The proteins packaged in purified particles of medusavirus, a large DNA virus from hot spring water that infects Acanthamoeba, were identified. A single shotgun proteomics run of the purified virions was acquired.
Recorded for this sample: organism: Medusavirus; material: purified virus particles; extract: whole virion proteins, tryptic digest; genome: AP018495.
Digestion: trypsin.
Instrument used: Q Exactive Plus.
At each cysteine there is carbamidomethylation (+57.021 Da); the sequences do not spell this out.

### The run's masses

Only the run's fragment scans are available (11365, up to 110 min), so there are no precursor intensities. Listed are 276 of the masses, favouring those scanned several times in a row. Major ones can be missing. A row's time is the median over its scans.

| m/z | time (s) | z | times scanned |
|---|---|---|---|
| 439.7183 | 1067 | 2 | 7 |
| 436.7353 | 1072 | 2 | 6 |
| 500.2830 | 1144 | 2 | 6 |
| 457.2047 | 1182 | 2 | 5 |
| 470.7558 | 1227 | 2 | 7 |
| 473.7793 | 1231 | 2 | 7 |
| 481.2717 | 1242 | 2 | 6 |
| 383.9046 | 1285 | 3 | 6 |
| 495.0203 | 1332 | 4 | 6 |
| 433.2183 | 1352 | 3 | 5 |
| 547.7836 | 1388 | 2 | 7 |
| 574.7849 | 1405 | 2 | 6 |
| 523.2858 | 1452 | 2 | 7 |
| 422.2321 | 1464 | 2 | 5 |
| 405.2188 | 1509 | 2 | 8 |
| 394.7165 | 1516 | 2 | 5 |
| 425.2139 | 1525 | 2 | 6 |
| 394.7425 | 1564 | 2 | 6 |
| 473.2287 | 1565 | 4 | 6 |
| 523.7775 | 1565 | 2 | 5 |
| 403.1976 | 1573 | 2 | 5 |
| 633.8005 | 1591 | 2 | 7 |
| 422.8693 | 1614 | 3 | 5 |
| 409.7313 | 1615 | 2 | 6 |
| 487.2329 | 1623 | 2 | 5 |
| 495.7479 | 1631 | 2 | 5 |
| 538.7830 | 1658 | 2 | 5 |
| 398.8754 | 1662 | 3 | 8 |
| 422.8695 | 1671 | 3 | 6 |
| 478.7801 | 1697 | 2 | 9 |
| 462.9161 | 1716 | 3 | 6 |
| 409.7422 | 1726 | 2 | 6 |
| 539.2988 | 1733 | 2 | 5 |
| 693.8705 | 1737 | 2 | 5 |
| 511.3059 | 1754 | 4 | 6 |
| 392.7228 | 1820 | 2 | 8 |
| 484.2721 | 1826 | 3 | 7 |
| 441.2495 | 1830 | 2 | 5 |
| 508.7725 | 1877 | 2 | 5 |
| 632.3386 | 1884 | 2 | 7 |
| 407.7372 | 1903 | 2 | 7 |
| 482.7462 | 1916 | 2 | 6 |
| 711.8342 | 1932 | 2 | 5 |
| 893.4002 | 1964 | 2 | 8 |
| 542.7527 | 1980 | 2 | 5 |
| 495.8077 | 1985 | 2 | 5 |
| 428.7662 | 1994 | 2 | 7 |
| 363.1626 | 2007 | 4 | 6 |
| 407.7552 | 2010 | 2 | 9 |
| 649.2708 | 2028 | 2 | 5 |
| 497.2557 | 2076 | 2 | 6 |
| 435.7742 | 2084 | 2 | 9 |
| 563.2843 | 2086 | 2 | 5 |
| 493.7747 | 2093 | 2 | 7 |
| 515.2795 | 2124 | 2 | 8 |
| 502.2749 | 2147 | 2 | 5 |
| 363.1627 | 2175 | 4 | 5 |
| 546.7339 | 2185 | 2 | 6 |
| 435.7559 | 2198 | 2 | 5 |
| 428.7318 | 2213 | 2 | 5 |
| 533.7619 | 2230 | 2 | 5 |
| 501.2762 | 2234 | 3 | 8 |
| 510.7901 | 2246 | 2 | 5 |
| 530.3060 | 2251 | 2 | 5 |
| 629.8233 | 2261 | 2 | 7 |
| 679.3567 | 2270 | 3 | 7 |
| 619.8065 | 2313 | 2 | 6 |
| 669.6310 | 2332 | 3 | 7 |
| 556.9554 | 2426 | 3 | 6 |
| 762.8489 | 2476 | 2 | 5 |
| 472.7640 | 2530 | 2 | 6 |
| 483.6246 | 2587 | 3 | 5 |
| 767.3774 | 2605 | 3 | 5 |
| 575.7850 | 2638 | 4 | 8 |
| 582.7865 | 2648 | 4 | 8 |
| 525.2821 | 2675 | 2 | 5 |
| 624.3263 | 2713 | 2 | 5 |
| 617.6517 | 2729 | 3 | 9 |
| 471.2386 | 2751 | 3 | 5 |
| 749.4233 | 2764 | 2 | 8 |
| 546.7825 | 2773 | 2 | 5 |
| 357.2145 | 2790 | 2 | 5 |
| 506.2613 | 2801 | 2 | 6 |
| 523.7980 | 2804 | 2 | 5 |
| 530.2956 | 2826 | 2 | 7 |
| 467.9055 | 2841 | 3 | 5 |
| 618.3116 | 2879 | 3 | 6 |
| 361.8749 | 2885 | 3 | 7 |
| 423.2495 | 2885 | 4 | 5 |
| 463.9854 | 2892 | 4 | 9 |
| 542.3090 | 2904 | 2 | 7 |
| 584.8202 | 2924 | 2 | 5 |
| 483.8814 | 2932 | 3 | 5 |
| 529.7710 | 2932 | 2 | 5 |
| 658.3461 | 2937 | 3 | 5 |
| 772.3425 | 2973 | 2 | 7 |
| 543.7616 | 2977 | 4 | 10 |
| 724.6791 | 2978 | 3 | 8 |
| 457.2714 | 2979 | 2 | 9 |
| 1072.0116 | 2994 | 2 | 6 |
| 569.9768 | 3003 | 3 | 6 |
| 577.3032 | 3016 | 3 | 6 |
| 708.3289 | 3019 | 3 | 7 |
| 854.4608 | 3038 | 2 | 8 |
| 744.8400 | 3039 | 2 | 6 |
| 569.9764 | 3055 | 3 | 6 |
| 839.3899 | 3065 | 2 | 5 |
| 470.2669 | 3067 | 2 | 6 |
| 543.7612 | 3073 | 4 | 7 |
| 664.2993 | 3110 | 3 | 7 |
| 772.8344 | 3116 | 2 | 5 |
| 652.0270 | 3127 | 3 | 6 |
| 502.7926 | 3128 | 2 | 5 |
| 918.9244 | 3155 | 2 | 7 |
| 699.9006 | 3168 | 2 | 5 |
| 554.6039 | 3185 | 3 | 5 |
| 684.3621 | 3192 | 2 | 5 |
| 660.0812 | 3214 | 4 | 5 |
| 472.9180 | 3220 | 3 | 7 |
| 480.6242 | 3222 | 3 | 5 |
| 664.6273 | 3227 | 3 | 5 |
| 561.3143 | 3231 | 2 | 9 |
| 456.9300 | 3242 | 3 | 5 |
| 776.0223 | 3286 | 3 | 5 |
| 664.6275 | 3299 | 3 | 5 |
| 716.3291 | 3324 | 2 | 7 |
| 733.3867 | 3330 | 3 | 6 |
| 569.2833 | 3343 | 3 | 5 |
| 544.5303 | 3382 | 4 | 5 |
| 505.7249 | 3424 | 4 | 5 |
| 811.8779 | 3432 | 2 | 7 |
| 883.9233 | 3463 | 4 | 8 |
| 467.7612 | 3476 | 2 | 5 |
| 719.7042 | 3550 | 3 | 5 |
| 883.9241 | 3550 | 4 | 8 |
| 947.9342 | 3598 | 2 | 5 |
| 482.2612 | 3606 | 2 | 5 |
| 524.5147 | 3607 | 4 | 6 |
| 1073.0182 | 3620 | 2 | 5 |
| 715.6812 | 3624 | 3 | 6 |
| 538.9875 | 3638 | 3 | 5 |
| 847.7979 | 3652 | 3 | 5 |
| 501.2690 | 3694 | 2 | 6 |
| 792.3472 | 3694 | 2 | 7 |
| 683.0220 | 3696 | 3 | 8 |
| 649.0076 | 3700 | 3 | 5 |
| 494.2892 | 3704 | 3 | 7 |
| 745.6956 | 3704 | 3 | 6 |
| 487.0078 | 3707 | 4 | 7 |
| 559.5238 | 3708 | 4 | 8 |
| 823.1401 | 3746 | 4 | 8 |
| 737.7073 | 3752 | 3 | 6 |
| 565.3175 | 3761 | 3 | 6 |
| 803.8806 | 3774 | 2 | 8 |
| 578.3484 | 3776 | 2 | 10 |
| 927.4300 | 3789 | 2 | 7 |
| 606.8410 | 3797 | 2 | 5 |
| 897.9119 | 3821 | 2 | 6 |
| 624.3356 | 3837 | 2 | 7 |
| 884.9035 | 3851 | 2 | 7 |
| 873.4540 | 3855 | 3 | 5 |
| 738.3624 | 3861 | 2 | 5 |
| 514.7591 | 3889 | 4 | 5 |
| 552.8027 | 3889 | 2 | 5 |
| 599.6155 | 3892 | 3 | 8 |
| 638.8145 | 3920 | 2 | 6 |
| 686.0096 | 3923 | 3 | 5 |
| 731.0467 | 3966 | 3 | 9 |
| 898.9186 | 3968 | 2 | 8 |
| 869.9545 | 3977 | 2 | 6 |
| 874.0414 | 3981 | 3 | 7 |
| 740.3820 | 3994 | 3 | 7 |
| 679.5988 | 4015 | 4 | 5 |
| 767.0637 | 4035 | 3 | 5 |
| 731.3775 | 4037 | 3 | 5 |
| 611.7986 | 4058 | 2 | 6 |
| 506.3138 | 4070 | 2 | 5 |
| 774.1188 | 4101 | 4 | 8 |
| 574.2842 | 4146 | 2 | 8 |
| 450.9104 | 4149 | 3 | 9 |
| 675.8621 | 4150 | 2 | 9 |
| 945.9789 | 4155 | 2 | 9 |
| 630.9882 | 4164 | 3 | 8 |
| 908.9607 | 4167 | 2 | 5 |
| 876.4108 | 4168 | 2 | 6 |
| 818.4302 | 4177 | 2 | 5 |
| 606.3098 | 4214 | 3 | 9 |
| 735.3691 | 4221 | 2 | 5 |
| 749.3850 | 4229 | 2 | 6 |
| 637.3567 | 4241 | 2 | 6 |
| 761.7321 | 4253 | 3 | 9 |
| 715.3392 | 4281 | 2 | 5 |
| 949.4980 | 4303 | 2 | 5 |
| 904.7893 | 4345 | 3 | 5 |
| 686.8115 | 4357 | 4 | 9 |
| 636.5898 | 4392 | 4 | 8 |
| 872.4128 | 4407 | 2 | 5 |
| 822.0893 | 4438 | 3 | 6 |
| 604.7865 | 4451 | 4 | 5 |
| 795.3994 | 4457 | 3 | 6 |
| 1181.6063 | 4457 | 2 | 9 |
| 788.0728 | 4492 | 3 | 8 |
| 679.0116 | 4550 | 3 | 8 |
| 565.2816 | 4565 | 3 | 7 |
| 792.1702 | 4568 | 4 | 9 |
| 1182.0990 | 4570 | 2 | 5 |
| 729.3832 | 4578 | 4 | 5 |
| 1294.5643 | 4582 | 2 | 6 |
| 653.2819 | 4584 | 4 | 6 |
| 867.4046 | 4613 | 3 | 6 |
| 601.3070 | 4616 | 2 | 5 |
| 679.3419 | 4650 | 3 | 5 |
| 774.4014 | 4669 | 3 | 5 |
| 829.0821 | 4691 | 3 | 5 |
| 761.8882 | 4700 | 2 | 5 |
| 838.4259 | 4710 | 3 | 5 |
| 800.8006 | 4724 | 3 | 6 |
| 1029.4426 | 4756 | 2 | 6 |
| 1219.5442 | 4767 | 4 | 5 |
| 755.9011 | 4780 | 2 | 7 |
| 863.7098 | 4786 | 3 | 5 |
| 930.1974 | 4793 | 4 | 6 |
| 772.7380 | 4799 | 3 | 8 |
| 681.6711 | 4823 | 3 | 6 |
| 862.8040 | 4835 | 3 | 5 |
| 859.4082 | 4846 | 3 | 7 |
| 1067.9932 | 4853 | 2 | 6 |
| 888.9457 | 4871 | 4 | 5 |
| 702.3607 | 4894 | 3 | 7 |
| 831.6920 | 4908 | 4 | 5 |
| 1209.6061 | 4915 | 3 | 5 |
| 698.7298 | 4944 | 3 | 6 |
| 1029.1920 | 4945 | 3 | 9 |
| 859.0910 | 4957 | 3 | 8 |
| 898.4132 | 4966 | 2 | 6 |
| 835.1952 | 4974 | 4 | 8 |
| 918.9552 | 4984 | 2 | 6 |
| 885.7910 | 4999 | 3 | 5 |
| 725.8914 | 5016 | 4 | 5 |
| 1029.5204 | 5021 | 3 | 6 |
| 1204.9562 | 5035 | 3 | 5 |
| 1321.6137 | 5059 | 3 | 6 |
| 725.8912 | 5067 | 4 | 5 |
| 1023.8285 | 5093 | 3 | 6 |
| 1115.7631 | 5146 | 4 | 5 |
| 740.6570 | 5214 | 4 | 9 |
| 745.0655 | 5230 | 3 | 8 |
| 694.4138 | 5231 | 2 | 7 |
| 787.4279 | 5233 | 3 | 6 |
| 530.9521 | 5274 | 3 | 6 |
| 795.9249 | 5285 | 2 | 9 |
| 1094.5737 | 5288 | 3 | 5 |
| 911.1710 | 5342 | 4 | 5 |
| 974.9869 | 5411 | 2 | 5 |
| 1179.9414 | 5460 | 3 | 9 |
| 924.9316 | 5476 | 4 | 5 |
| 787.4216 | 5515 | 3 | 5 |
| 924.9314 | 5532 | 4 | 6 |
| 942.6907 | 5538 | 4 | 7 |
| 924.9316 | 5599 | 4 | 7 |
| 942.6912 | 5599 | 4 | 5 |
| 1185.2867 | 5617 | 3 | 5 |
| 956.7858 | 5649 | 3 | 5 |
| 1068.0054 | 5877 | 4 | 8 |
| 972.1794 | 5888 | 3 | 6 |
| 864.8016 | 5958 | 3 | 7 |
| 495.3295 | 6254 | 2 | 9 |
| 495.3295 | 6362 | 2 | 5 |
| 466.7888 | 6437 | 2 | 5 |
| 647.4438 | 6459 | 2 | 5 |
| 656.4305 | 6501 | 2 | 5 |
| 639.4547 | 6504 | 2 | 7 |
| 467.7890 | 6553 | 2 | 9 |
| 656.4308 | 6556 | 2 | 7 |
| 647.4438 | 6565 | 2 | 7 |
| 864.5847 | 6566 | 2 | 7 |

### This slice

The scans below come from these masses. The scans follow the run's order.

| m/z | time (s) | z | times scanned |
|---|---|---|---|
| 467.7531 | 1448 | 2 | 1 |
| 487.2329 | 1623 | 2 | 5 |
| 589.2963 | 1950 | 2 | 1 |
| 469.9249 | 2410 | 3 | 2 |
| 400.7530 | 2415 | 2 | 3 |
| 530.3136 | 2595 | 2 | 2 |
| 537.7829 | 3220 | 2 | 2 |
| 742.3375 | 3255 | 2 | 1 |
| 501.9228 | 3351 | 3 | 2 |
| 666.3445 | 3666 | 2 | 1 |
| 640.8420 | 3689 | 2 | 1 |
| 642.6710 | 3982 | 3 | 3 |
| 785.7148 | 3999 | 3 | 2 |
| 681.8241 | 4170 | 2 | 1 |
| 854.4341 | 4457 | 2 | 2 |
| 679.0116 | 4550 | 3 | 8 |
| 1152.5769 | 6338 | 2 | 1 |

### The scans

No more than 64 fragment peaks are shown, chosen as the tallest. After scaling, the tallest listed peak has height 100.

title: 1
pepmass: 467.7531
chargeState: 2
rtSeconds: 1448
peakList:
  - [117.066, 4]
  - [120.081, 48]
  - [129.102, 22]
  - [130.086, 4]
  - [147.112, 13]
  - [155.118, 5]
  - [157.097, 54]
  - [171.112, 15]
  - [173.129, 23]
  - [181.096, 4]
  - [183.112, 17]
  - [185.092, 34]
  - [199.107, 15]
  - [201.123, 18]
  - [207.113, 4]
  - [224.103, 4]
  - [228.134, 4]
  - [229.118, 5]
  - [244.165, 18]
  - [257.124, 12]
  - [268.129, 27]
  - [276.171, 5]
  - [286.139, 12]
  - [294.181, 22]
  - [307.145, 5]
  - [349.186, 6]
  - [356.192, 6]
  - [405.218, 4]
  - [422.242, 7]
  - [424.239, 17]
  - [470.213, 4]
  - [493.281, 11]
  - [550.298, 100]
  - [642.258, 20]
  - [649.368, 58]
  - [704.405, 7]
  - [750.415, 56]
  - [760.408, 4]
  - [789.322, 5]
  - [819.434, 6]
Candidates, best first:
#1 SPTVGAQFK (confident)
Fragment assignments: 550.30 -> y(5) | 649.37 -> y(6) | 750.42 -> y(7) | 157.10 -> a(2) | 120.08 -> F immonium | 185.09 -> b(2) | 268.13 -> b(3)-H2O | 173.13 -> TV-CO internal | 294.18 -> y(2) | 129.10 -> y(1)-H2O | 201.12 -> TV internal | 424.24 -> y(8)^2+ | 183.11 -> TV-H2O internal | 171.11 -> PT-CO internal | 199.11 -> PT internal | 147.11 -> y(1) | 257.12 -> GAQ internal | 286.14 -> b(3) | 493.28 -> y(4) | 422.24 -> y(3) | 356.19 -> VGAQ internal | 276.17 -> y(2)-H2O | 181.10 -> PT-H2O internal | 130.09 -> y(1)-NH3 | 405.22 -> y(3)-NH3 | 228.13 -> VGA internal

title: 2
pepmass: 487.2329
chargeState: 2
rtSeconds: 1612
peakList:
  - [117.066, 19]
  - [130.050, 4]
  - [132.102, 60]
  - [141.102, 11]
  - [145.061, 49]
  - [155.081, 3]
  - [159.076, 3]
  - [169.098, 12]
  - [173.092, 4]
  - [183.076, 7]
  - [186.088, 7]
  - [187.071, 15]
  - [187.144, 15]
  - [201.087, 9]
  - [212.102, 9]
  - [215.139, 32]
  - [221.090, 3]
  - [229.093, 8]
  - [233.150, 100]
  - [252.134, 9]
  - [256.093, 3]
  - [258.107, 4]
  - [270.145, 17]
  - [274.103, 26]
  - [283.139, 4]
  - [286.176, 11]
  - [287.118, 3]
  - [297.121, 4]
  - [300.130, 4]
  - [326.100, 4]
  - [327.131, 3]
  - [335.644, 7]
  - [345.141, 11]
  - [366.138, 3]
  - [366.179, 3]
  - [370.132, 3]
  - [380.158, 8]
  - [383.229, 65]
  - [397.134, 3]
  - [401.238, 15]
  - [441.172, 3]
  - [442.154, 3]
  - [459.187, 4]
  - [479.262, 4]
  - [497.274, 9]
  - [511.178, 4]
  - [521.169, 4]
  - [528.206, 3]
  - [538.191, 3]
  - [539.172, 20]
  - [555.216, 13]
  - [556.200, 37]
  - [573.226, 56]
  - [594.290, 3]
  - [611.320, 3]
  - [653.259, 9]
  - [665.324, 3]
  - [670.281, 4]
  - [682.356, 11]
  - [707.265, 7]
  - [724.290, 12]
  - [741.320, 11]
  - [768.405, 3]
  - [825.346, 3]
Candidates, best first:
#1 SGEANNPATL (confident)
Fragment assignments: 233.15 -> y(2) | 383.23 -> y(4)-H2O | 132.10 -> y(1) | 573.23 -> b(6) | 145.06 -> b(2) | 556.20 -> b(6)-NH3 | 215.14 -> y(2)-H2O | 274.10 -> b(3) | 117.07 -> a(2) | 270.15 -> PAT internal | 187.07 -> GE internal | 401.24 -> y(4) | 555.22 -> b(6)-H2O | 169.10 -> PA internal | 724.29 -> b(8)-NH3 | 286.18 -> y(3)-H2O | 741.32 -> b(8) | 141.10 -> PA-CO internal | 345.14 -> b(4) | 682.36 -> y(7)-H2O | 653.26 -> b(7)-NH3 | 252.13 -> PAT-H2O internal | 201.09 -> EA internal | 212.10 -> NP internal | 497.27 -> y(5)-H2O | 229.09 -> NN internal | 183.08 -> EA-H2O internal | 186.09 -> AN internal | 459.19 -> b(5) | 258.11 -> GEA internal | 300.13 -> ANN internal | 670.28 -> b(7) | 173.09 -> AT internal | 283.14 -> NPA internal | 256.09 -> b(3)-H2O | 155.08 -> AT-H2O internal | 159.08 -> GE-CO internal | 442.15 -> b(5)-NH3 | 611.32 -> y(6)-H2O | 441.17 -> b(5)-H2O | 825.35 -> b(9)-NH3 | 327.13 -> b(4)-H2O

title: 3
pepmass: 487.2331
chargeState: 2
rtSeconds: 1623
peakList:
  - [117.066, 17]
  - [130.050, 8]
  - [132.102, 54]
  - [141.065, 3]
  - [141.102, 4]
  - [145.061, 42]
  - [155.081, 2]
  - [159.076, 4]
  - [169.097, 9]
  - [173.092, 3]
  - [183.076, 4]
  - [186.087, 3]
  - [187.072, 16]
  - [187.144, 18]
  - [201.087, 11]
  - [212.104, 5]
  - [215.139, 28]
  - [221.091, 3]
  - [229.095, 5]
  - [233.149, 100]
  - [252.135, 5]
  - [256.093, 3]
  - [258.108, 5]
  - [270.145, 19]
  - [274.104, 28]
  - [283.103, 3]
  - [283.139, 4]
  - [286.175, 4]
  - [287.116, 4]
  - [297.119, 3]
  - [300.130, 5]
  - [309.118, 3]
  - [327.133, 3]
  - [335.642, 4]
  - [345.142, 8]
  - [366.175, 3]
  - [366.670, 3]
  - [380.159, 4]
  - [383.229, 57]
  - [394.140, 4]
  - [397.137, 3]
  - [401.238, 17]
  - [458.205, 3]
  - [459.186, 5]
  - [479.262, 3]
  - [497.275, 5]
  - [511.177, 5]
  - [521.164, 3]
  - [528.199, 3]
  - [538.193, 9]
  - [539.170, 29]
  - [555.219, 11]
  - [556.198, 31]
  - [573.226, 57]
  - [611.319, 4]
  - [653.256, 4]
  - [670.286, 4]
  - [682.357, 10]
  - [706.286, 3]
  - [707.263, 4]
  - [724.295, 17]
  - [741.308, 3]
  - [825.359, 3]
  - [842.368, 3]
The same precursor as scan 2 and at about the same time. Recurring here: that scan's b(4), b(5), b(6), b(7), b(8), y(1), y(2) and y(4).
Candidates, best first:
#1 SGEANNPATL (confident)
Fragment assignments: 233.15 -> y(2) | 573.23 -> b(6) | 383.23 -> y(4)-H2O | 132.10 -> y(1) | 145.06 -> b(2) | 556.20 -> b(6)-NH3 | 215.14 -> y(2)-H2O | 274.10 -> b(3) | 270.15 -> PAT internal | 724.30 -> b(8)-NH3 | 401.24 -> y(4) | 117.07 -> a(2) | 187.07 -> GE internal | 555.22 -> b(6)-H2O | 201.09 -> EA internal | 682.36 -> y(7)-H2O | 169.10 -> PA internal | 345.14 -> b(4) | 300.13 -> ANN internal | 252.14 -> PAT-H2O internal | 497.28 -> y(5)-H2O | 212.10 -> NP internal | 258.11 -> GEA internal | 229.10 -> NN internal | 459.19 -> b(5) | 159.08 -> GE-CO internal | 286.18 -> y(3)-H2O | 183.08 -> EA-H2O internal | 611.32 -> y(6)-H2O | 653.26 -> b(7)-NH3 | 670.29 -> b(7) | 141.10 -> PA-CO internal | 283.14 -> NPA internal | 741.31 -> b(8) | 173.09 -> AT internal | 186.09 -> AN internal | 256.09 -> b(3)-H2O | 842.37 -> b(9) | 327.13 -> b(4)-H2O | 155.08 -> AT-H2O internal

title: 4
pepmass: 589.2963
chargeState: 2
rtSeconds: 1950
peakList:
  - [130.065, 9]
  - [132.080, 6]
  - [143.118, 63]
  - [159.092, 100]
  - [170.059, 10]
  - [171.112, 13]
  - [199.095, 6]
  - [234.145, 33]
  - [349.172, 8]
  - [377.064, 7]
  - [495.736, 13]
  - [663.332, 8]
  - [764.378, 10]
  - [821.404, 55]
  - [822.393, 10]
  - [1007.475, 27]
Candidates, best first:
#1 AVWGTNTVDSK (confident)
Fragment assignments: 159.09 -> W immonium | 143.12 -> a(2) | 821.40 -> y(8) | 234.15 -> y(2) | 1007.48 -> y(9) | 495.74 -> y(9)-NH3^2+ | 171.11 -> b(2) | 764.38 -> y(7) | 349.17 -> y(3) | 663.33 -> y(6)

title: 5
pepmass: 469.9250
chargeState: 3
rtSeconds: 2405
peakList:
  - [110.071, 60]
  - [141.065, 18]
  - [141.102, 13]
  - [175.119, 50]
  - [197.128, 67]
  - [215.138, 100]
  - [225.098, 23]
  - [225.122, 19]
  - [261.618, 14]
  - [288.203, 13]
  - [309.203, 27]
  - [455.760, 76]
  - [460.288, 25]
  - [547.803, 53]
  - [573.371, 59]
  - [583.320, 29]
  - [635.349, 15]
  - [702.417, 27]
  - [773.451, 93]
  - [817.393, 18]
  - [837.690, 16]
Candidates, best first:
#1 ELAPSHAELTALR (confident)
Fragment assignments: 215.14 -> a(2) | 773.45 -> y(7) | 455.76 -> y(8)^2+ | 110.07 -> H immonium | 573.37 -> y(5) | 547.80 -> y(10)^2+ | 175.12 -> y(1) | 583.32 -> y(11)^2+ | 702.42 -> y(6) | 460.29 -> y(4) | 225.10 -> SH internal | 225.12 -> b(2)-H2O | 288.20 -> y(2)

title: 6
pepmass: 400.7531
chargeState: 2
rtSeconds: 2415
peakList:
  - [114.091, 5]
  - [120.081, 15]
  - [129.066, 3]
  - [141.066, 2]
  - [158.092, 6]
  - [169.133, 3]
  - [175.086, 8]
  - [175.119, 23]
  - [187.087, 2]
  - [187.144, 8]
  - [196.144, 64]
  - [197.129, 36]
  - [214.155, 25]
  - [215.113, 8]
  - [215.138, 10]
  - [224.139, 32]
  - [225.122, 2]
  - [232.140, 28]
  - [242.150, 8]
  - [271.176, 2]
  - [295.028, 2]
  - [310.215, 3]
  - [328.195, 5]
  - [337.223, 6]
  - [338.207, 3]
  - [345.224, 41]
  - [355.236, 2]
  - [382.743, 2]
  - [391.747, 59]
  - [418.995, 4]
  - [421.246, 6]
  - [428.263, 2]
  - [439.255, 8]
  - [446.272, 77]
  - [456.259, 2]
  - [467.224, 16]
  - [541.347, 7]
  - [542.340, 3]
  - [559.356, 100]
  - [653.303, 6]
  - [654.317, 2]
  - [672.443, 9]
Candidates, best first:
#1 QLLTLGR (possible)
#2 QILTLGR (possible)
These differ only by I and L, which have the same mass.
Fragment assignments (top candidate): 559.36 -> y(5) | 446.27 -> y(4) | 391.75 -> prec-H2O^2+ | 345.22 -> y(3) | 197.13 -> LT-H2O internal | 224.14 -> b(2)-H2O | 232.14 -> y(2) | 214.16 -> a(2) | 175.12 -> y(1) | 215.14 -> LT internal | 672.44 -> y(6) | 187.14 -> LT-CO internal | 215.11 -> y(2)-NH3 | 439.26 -> b(4)-NH3 | 242.15 -> b(2) | 541.35 -> y(5)-H2O | 337.22 -> b(3)-H2O | 158.09 -> y(1)-NH3 | 328.20 -> y(3)-NH3 | 338.21 -> b(3)-NH3 | 428.26 -> y(4)-H2O | 225.12 -> b(2)-NH3 | 271.18 -> y(5)-H2O^2+ | 355.24 -> b(3)

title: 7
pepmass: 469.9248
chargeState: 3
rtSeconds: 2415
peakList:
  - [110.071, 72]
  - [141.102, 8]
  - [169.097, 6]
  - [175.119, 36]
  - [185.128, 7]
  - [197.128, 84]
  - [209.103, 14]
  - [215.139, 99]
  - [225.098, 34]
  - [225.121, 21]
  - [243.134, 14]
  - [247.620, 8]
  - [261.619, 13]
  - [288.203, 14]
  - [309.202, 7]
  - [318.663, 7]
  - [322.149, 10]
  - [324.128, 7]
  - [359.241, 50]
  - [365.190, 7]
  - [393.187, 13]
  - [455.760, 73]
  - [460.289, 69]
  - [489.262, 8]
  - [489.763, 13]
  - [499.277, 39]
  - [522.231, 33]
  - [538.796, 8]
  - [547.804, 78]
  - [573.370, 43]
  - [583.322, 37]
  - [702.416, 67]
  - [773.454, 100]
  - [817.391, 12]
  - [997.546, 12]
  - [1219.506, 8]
The same precursor as scan 5 and at about the same time. The peaks in common include that scan's y(2), y(4), y(5), y(6), y(7), y(8)^2+, y(10)^2+ and y(11)^2+.
Candidates, best first:
#1 ELAPSHAELTALR (confident)
Fragment assignments: 773.45 -> y(7) | 215.14 -> a(2) | 547.80 -> y(10)^2+ | 455.76 -> y(8)^2+ | 110.07 -> H immonium | 460.29 -> y(4) | 702.42 -> y(6) | 359.24 -> y(3) | 573.37 -> y(5) | 499.28 -> y(9)^2+ | 583.32 -> y(11)^2+ | 175.12 -> y(1) | 225.10 -> SH internal | 522.23 -> PSHAE internal | 225.12 -> b(2)-H2O | 243.13 -> b(2) | 288.20 -> y(2) | 209.10 -> HA internal | 393.19 -> APSH internal | 997.55 -> y(9) | 817.39 -> b(8)-H2O | 322.15 -> PSH internal | 141.10 -> AP-CO internal | 538.80 -> y(10)-H2O^2+ | 185.13 -> LA internal | 169.10 -> AP internal

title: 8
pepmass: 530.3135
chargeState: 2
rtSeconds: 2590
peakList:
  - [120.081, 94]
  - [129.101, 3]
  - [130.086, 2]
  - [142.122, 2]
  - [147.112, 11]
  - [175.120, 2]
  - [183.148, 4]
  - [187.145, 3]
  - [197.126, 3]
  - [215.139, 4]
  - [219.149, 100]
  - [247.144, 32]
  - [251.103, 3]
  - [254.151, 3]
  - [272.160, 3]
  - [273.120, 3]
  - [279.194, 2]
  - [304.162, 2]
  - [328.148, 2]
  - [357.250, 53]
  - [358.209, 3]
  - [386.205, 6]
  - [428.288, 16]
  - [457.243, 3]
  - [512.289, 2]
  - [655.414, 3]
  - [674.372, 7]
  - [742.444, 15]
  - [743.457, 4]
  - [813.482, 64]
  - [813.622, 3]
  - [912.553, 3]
Candidates, best first:
#1 FVASNIAPIK (confident)
Fragment assignments: 219.15 -> a(2) | 120.08 -> F immonium | 813.48 -> y(8) | 357.25 -> y(3) | 247.14 -> b(2) | 428.29 -> y(4) | 742.44 -> y(7) | 147.11 -> y(1) | 386.21 -> ASNI internal | 912.55 -> y(9) | 655.41 -> y(6) | 273.12 -> ASN internal | 129.10 -> y(1)-H2O | 130.09 -> y(1)-NH3

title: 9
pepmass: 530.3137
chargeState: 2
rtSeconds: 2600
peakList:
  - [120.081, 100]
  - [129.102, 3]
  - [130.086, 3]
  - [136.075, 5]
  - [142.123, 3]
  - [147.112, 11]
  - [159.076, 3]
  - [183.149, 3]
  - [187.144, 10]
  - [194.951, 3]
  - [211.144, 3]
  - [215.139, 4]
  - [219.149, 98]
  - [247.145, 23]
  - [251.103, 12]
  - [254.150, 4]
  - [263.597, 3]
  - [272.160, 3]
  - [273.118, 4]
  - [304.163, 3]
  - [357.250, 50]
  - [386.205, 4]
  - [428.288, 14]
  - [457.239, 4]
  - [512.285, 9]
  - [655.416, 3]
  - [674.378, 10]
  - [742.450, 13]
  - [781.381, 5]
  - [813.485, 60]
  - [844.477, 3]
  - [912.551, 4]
Same precursor as scan 8 and at about the same time. Shared peaks include scan 8's b(2), y(1), y(3), y(4), y(6), y(7), y(8) and y(9).
Candidates, best first:
#1 FVASNIAPIK (confident)
Fragment assignments: 120.08 -> F immonium | 219.15 -> a(2) | 813.49 -> y(8) | 357.25 -> y(3) | 247.15 -> b(2) | 428.29 -> y(4) | 742.45 -> y(7) | 147.11 -> y(1) | 386.21 -> ASNI internal | 273.12 -> ASN internal | 912.55 -> y(9) | 183.15 -> PI-CO internal | 655.42 -> y(6) | 129.10 -> y(1)-H2O | 130.09 -> y(1)-NH3 | 211.14 -> PI internal | 159.08 -> AS internal

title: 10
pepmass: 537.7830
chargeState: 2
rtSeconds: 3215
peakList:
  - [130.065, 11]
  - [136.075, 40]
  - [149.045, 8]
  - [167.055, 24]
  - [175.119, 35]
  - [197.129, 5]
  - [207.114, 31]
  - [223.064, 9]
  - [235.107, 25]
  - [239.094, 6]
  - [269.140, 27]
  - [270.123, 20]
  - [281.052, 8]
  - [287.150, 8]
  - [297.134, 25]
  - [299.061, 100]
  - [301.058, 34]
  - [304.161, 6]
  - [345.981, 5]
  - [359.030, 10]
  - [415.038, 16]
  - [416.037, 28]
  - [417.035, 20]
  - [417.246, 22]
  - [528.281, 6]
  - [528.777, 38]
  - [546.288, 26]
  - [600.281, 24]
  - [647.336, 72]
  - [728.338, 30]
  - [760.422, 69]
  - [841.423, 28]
Candidates, best first:
#1 QWLTEIER (confident)
Fragment assignments: 647.34 -> y(5) | 760.42 -> y(6) | 528.78 -> prec-H2O^2+ | 175.12 -> y(1) | 546.29 -> y(4) | 297.13 -> b(2)-H2O | 417.25 -> y(3) | 287.15 -> a(2) | 528.28 -> y(4)-H2O | 304.16 -> y(2)

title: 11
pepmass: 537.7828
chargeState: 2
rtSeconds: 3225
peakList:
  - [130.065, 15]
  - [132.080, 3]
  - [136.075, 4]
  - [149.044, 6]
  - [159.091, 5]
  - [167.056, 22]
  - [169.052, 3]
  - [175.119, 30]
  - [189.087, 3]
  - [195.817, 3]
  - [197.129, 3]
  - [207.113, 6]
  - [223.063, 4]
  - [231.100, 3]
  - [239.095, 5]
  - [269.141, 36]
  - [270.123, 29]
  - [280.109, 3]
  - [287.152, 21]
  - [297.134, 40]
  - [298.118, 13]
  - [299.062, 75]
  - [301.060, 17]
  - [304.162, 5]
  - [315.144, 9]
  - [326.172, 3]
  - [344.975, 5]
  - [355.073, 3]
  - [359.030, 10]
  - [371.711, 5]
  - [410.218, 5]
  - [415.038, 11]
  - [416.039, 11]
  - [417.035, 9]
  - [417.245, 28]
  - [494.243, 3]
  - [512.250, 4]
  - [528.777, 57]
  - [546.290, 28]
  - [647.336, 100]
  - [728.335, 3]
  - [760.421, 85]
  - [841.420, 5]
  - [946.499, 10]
Same precursor as scan 10 and at about the same time. Shared peaks include scan 10's y(1), y(2), y(3), y(4), y(5) and y(6).
Candidates, best first:
#1 QWLTEIER (confident)
Fragment assignments: 647.34 -> y(5) | 760.42 -> y(6) | 528.78 -> prec-H2O^2+ | 297.13 -> b(2)-H2O | 175.12 -> y(1) | 417.25 -> y(3) | 546.29 -> y(4) | 287.15 -> a(2) | 298.12 -> b(2)-NH3 | 946.50 -> y(7) | 315.14 -> b(2) | 304.16 -> y(2) | 410.22 -> b(3)-H2O | 371.71 -> y(6)-H2O^2+ | 159.09 -> W immonium | 512.25 -> b(4)-NH3 | 231.10 -> TE internal

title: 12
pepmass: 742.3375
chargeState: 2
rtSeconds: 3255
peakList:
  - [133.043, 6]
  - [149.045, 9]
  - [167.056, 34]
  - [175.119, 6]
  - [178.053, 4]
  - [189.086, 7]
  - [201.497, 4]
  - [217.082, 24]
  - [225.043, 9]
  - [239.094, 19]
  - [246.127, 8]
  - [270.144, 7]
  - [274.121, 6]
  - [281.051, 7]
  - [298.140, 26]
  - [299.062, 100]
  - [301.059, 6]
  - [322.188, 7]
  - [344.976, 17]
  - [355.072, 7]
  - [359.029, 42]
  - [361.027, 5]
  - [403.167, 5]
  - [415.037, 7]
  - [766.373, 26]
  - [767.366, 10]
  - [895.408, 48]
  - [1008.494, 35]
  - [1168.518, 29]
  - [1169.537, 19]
Candidates, best first:
#1 DTVCLECGQVFR (confident)
Fragment assignments: 895.41 -> y(7) | 1008.49 -> y(8) | 1168.52 -> y(9) | 298.14 -> b(3)-H2O | 766.37 -> y(6) | 217.08 -> b(2) | 322.19 -> y(2) | 189.09 -> a(2) | 175.12 -> y(1) | 133.04 -> C(cam) immonium | 403.17 -> CLE internal

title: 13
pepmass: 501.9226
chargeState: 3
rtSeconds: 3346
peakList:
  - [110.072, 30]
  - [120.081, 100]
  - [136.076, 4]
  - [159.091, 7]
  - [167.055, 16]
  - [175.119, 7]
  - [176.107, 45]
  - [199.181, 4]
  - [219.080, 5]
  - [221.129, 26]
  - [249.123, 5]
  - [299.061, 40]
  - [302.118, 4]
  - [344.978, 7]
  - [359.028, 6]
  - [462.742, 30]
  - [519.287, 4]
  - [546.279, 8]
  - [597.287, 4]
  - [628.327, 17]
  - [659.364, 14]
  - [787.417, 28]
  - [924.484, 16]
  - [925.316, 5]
Candidates, best first:
#1 FTSMIHQINAWR (confident)
Fragment assignments: 120.08 -> F immonium | 110.07 -> H immonium | 462.74 -> y(7)^2+ | 787.42 -> y(6) | 221.13 -> a(2) | 628.33 -> y(10)^2+ | 924.48 -> y(7) | 659.36 -> y(5) | 546.28 -> y(4) | 175.12 -> y(1) | 159.09 -> W immonium | 219.08 -> SM internal | 249.12 -> b(2) | 519.29 -> y(8)^2+

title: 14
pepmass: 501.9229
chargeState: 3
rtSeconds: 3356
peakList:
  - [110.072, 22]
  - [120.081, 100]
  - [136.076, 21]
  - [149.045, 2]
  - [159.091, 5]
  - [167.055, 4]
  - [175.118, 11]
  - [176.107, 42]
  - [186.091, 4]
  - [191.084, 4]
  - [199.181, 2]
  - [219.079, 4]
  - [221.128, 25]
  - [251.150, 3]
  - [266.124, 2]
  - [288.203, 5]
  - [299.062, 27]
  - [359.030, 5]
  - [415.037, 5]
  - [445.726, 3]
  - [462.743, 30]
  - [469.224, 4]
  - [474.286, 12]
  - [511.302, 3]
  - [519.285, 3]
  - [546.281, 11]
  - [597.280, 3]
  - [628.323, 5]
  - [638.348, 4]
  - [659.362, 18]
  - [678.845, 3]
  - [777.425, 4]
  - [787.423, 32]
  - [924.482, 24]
Same precursor as scan 13 and at about the same time. Shared peaks include that scan's y(1), y(4), y(5), y(6), y(7), y(7)^2+, y(8)^2+ and y(10)^2+.
Candidates, best first:
#1 FTSMIHQINAWR (confident)
Fragment assignments: 120.08 -> F immonium | 787.42 -> y(6) | 462.74 -> y(7)^2+ | 221.13 -> a(2) | 924.48 -> y(7) | 110.07 -> H immonium | 659.36 -> y(5) | 175.12 -> y(1) | 546.28 -> y(4) | 628.32 -> y(10)^2+ | 159.09 -> W immonium | 219.08 -> SM internal | 191.08 -> SM-CO internal | 469.22 -> SMIH internal | 251.15 -> IH internal | 678.85 -> y(11)^2+ | 519.29 -> y(8)^2+ | 266.12 -> HQ internal

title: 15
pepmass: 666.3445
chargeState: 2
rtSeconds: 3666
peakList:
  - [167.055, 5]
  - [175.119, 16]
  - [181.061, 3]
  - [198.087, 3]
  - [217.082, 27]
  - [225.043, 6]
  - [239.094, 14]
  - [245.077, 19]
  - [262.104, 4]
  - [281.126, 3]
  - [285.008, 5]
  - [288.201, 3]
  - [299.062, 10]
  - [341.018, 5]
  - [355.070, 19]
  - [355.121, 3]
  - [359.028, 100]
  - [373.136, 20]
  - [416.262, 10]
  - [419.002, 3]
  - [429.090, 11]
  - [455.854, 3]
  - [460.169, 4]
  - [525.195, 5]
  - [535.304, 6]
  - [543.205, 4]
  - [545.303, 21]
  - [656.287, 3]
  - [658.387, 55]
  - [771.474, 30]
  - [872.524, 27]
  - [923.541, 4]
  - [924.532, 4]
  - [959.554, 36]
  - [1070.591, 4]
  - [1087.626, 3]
Candidates, best first:
#1 DEQSTILEQLR (confident)
Fragment assignments: 658.39 -> y(5) | 959.55 -> y(8) | 771.47 -> y(6) | 872.52 -> y(7) | 217.08 -> a(2) | 545.30 -> y(4) | 373.14 -> b(3) | 245.08 -> b(2) | 175.12 -> y(1) | 416.26 -> y(3) | 535.30 -> y(9)-H2O^2+ | 543.21 -> b(5)-H2O | 1070.59 -> y(9)-NH3 | 460.17 -> b(4) | 355.12 -> b(3)-H2O | 288.20 -> y(2) | 656.29 -> b(6)-H2O | 1087.63 -> y(9)

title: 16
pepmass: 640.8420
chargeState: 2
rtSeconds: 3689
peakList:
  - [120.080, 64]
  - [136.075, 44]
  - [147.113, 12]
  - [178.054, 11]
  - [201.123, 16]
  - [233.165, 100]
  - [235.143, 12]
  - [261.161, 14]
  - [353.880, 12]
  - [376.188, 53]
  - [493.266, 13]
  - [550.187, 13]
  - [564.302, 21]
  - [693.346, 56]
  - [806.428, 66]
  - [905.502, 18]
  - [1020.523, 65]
Candidates, best first:
#1 LFDVLEATSSAK (confident)
Fragment assignments: 233.17 -> a(2) | 806.43 -> y(8) | 1020.52 -> y(10) | 120.08 -> F immonium | 693.35 -> y(7) | 376.19 -> b(3) | 564.30 -> y(6) | 905.50 -> y(9) | 201.12 -> y(2)-NH3 | 261.16 -> b(2) | 493.27 -> y(5) | 147.11 -> y(1)

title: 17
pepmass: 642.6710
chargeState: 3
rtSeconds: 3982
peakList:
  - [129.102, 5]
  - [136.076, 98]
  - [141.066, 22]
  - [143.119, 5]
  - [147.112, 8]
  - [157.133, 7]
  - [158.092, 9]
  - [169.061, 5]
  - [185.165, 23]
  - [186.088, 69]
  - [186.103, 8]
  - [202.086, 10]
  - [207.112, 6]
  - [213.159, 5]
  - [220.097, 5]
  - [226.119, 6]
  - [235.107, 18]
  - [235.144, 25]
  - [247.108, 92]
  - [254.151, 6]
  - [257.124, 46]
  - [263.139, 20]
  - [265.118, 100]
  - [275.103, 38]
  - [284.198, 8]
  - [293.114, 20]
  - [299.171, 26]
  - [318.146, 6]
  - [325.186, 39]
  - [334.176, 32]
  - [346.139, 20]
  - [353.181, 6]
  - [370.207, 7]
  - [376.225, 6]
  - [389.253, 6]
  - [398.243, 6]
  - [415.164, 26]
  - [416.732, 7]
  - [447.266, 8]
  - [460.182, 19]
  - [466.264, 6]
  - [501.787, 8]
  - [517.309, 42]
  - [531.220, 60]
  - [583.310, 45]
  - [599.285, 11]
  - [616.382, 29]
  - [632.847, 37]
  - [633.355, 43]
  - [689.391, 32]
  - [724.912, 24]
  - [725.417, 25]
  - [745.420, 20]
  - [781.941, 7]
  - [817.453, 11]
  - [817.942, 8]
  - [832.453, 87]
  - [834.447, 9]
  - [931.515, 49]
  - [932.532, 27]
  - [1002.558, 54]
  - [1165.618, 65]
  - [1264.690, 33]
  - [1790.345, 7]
Candidates, best first:
#1 EYANAIVYAVSEVGANKK (confident)
Fragment assignments: 265.12 -> a(2) | 136.08 -> Y immonium | 832.45 -> y(8) | 186.09 -> AN internal | 1165.62 -> y(11) | 531.22 -> b(5)-H2O | 1002.56 -> y(10) | 931.52 -> y(9) | 257.12 -> ANA internal | 583.31 -> y(11)^2+ | 517.31 -> y(5) | 275.10 -> b(2)-H2O | 632.85 -> y(12)^2+ | 1264.69 -> y(12) | 689.39 -> y(13)^2+ | 334.18 -> VYA internal | 616.38 -> y(6) | 299.17 -> NAI internal | 235.14 -> VY-CO internal | 725.42 -> y(14)^2+ isotope | 724.91 -> y(14)^2+ | 185.17 -> IV-CO internal | 346.14 -> b(3)-H2O | 745.42 -> y(7) | 293.11 -> b(2) | 263.14 -> VY internal | 460.18 -> b(4)-H2O | 235.11 -> YA internal | 817.45 -> y(16)^2+ | 158.09 -> AN-CO internal | 147.11 -> y(1) | 501.79 -> y(10)^2+ | 284.20 -> AIV internal | 781.94 -> y(15)^2+ | 370.21 -> ANAI internal | 416.73 -> y(8)^2+ | 398.24 -> NAIV internal | 376.23 -> IVY internal | 389.25 -> y(3) | 466.26 -> y(9)^2+ | 207.11 -> YA-CO internal | 129.10 -> y(1)-H2O | 213.16 -> IV internal

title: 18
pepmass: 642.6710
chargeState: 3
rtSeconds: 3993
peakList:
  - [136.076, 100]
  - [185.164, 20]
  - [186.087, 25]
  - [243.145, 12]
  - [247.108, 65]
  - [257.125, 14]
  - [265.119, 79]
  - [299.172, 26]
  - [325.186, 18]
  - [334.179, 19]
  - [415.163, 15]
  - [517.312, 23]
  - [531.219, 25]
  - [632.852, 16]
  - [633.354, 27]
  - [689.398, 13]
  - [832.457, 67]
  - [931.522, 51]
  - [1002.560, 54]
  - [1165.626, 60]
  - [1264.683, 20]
The same precursor as scan 17 and at about the same time. The peaks in common include scan 17's y(5), y(8), y(9), y(10), y(11), y(12), y(12)^2+ and y(13)^2+.
Candidates, best first:
#1 EYANAIVYAVSEVGANKK (probable)
Fragment assignments: 136.08 -> Y immonium | 265.12 -> a(2) | 832.46 -> y(8) | 1165.63 -> y(11) | 1002.56 -> y(10) | 931.52 -> y(9) | 299.17 -> NAI internal | 531.22 -> b(5)-H2O | 186.09 -> AN internal | 517.31 -> y(5) | 1264.68 -> y(12) | 334.18 -> VYA internal | 632.85 -> y(12)^2+ | 257.13 -> ANA internal | 689.40 -> y(13)^2+ | 243.15 -> NK internal

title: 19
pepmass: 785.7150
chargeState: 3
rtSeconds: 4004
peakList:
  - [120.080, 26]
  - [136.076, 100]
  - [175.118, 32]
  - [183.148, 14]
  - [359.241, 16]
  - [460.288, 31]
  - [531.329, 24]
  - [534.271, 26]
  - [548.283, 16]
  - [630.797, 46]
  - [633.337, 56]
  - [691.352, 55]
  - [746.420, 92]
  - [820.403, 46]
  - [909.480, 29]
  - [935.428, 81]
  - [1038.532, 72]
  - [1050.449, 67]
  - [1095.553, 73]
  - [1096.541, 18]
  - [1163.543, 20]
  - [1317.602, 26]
Candidates, best first:
#1 YRVDVLYEGPLDDECATAIR (confident)
Fragment assignments: 136.08 -> Y immonium | 746.42 -> b(6) | 935.43 -> y(8) | 1095.55 -> b(9) | 1038.53 -> b(8) | 1050.45 -> y(9) | 633.34 -> b(5) | 691.35 -> y(6) | 820.40 -> y(7) | 630.80 -> y(11)^2+ | 175.12 -> y(1) | 460.29 -> y(4) | 909.48 -> b(7) | 534.27 -> b(4) | 1317.60 -> y(12) | 531.33 -> y(5) | 1163.54 -> y(10) | 1096.54 -> y(19)^2+ | 548.28 -> b(9)^2+ | 359.24 -> y(3)

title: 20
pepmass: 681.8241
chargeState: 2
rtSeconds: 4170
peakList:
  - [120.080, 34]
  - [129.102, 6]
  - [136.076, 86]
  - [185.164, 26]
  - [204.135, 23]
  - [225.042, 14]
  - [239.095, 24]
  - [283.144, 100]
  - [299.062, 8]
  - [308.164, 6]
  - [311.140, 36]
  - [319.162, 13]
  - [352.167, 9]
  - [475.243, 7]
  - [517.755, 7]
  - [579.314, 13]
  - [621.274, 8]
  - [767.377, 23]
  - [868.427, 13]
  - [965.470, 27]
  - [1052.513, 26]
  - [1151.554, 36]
Candidates, best first:
#1 YFSPTGMFLDGK (confident)
Fragment assignments: 283.14 -> a(2) | 136.08 -> Y immonium | 311.14 -> b(2) | 120.08 -> F immonium | 965.47 -> y(9) | 1052.51 -> y(10) | 204.14 -> y(2) | 767.38 -> y(7) | 868.43 -> y(8) | 319.16 -> y(3) | 579.31 -> y(5) | 517.76 -> y(10)-H2O^2+ | 129.10 -> y(1)-H2O

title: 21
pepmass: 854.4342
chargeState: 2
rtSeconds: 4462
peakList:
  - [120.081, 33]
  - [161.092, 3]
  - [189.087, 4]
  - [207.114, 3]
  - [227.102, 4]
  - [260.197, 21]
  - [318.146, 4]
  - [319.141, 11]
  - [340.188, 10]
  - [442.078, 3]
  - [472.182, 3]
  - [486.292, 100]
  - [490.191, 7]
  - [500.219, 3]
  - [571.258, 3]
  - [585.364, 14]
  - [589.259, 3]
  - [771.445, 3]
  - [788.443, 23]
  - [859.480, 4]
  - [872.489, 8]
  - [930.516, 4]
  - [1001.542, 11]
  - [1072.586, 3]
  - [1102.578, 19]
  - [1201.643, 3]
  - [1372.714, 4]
Candidates, best first:
#1 TSFGNVTETWVPELK (confident)
Fragment assignments: 486.29 -> y(4) | 120.08 -> F immonium | 260.20 -> y(2) | 1102.58 -> y(9) | 585.36 -> y(5) | 319.14 -> FGN internal | 1001.54 -> y(8) | 340.19 -> PEL internal | 872.49 -> y(7) | 490.19 -> b(5)-NH3 | 318.15 -> b(3)-H2O | 227.10 -> PE internal | 1372.71 -> y(12) | 189.09 -> b(2) | 1201.64 -> y(10) | 589.26 -> b(6)-NH3 | 771.45 -> y(6) | 161.09 -> a(2)

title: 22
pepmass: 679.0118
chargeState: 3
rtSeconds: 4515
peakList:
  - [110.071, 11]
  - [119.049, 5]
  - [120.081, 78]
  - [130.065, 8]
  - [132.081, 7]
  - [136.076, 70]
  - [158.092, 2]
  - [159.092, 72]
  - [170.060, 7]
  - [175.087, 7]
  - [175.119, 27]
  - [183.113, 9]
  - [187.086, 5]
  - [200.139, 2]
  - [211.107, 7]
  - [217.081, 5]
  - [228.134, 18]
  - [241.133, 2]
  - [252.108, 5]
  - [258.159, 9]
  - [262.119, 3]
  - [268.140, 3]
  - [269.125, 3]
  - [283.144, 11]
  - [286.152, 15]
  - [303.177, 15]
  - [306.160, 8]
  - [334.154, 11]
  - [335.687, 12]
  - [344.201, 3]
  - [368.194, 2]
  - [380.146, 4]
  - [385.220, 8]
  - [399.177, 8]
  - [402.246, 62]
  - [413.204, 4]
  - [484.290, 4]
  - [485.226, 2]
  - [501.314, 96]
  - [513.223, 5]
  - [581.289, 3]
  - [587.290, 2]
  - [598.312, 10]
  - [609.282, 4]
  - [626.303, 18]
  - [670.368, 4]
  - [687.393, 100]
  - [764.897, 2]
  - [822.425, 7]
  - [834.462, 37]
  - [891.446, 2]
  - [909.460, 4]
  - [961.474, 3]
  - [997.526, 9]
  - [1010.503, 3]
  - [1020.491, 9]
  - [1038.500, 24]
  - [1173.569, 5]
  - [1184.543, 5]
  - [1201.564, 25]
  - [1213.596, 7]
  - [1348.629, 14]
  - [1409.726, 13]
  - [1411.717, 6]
Candidates, best first: no peptide assigned

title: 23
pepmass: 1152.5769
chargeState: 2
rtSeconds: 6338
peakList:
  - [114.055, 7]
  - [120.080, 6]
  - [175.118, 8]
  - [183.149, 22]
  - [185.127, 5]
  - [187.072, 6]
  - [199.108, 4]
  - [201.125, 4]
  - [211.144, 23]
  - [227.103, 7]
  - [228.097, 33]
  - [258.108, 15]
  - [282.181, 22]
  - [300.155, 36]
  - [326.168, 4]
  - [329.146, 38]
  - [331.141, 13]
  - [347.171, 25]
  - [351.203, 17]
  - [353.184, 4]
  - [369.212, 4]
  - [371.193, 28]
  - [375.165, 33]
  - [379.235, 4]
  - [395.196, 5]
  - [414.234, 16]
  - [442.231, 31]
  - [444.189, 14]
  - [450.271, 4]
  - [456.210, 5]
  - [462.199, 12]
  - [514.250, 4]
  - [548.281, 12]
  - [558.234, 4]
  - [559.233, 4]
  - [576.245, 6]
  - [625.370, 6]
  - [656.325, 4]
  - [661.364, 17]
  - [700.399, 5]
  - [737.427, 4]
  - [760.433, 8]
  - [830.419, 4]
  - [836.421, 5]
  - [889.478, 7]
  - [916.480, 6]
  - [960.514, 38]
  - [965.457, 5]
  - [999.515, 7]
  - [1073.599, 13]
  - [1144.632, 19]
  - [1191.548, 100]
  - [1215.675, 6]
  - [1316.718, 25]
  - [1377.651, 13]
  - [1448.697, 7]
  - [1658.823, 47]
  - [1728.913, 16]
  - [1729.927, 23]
Candidates, best first:
#1 (ac)-ANFSNPESVTAAIAEVLNSTAR (confident)
Fragment assignments: 960.51 -> y(9) | 300.16 -> AEV internal | 375.17 -> b(3) | 228.10 -> b(2) | 347.17 -> a(3) | 1316.72 -> y(13) | 1729.93 -> y(17) isotope | 1144.63 -> y(11) | 661.36 -> y(6) | 414.23 -> VLNS internal | 1728.91 -> y(17) | 444.19 -> b(4)-H2O | 1073.60 -> y(10) | 548.28 -> y(5) | 462.20 -> b(4) | 760.43 -> y(7) | 175.12 -> y(1) | 114.06 -> b(1) | 889.48 -> y(8) | 120.08 -> F immonium | 1215.68 -> y(12) | 576.25 -> b(5) | 514.25 -> PESVT internal | 558.23 -> b(5)-H2O

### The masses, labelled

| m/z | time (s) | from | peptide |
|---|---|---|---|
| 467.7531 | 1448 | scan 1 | SPTVGAQFK |
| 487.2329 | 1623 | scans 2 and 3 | SGEANNPATL |
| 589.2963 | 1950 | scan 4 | AVWGTNTVDSK |
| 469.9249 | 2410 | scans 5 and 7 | ELAPSHAELTALR |
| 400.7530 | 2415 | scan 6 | QLLTLGR (I or L uncertain) |
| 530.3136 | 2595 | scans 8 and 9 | FVASNIAPIK |
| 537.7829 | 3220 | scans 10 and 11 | QWLTEIER |
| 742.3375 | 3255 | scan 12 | DTVCLECGQVFR |
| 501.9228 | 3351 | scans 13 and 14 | FTSMIHQINAWR |
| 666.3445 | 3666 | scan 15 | DEQSTILEQLR |
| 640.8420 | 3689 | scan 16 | LFDVLEATSSAK |
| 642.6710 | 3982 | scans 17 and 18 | EYANAIVYAVSEVGANKK |
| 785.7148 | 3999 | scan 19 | YRVDVLYEGPLDDECATAIR |
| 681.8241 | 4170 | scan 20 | YFSPTGMFLDGK |
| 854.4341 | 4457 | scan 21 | TSFGNVTETWVPELK |
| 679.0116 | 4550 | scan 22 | not assigned |
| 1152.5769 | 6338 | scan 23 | (ac)-ANFSNPESVTAAIAEVLNSTAR |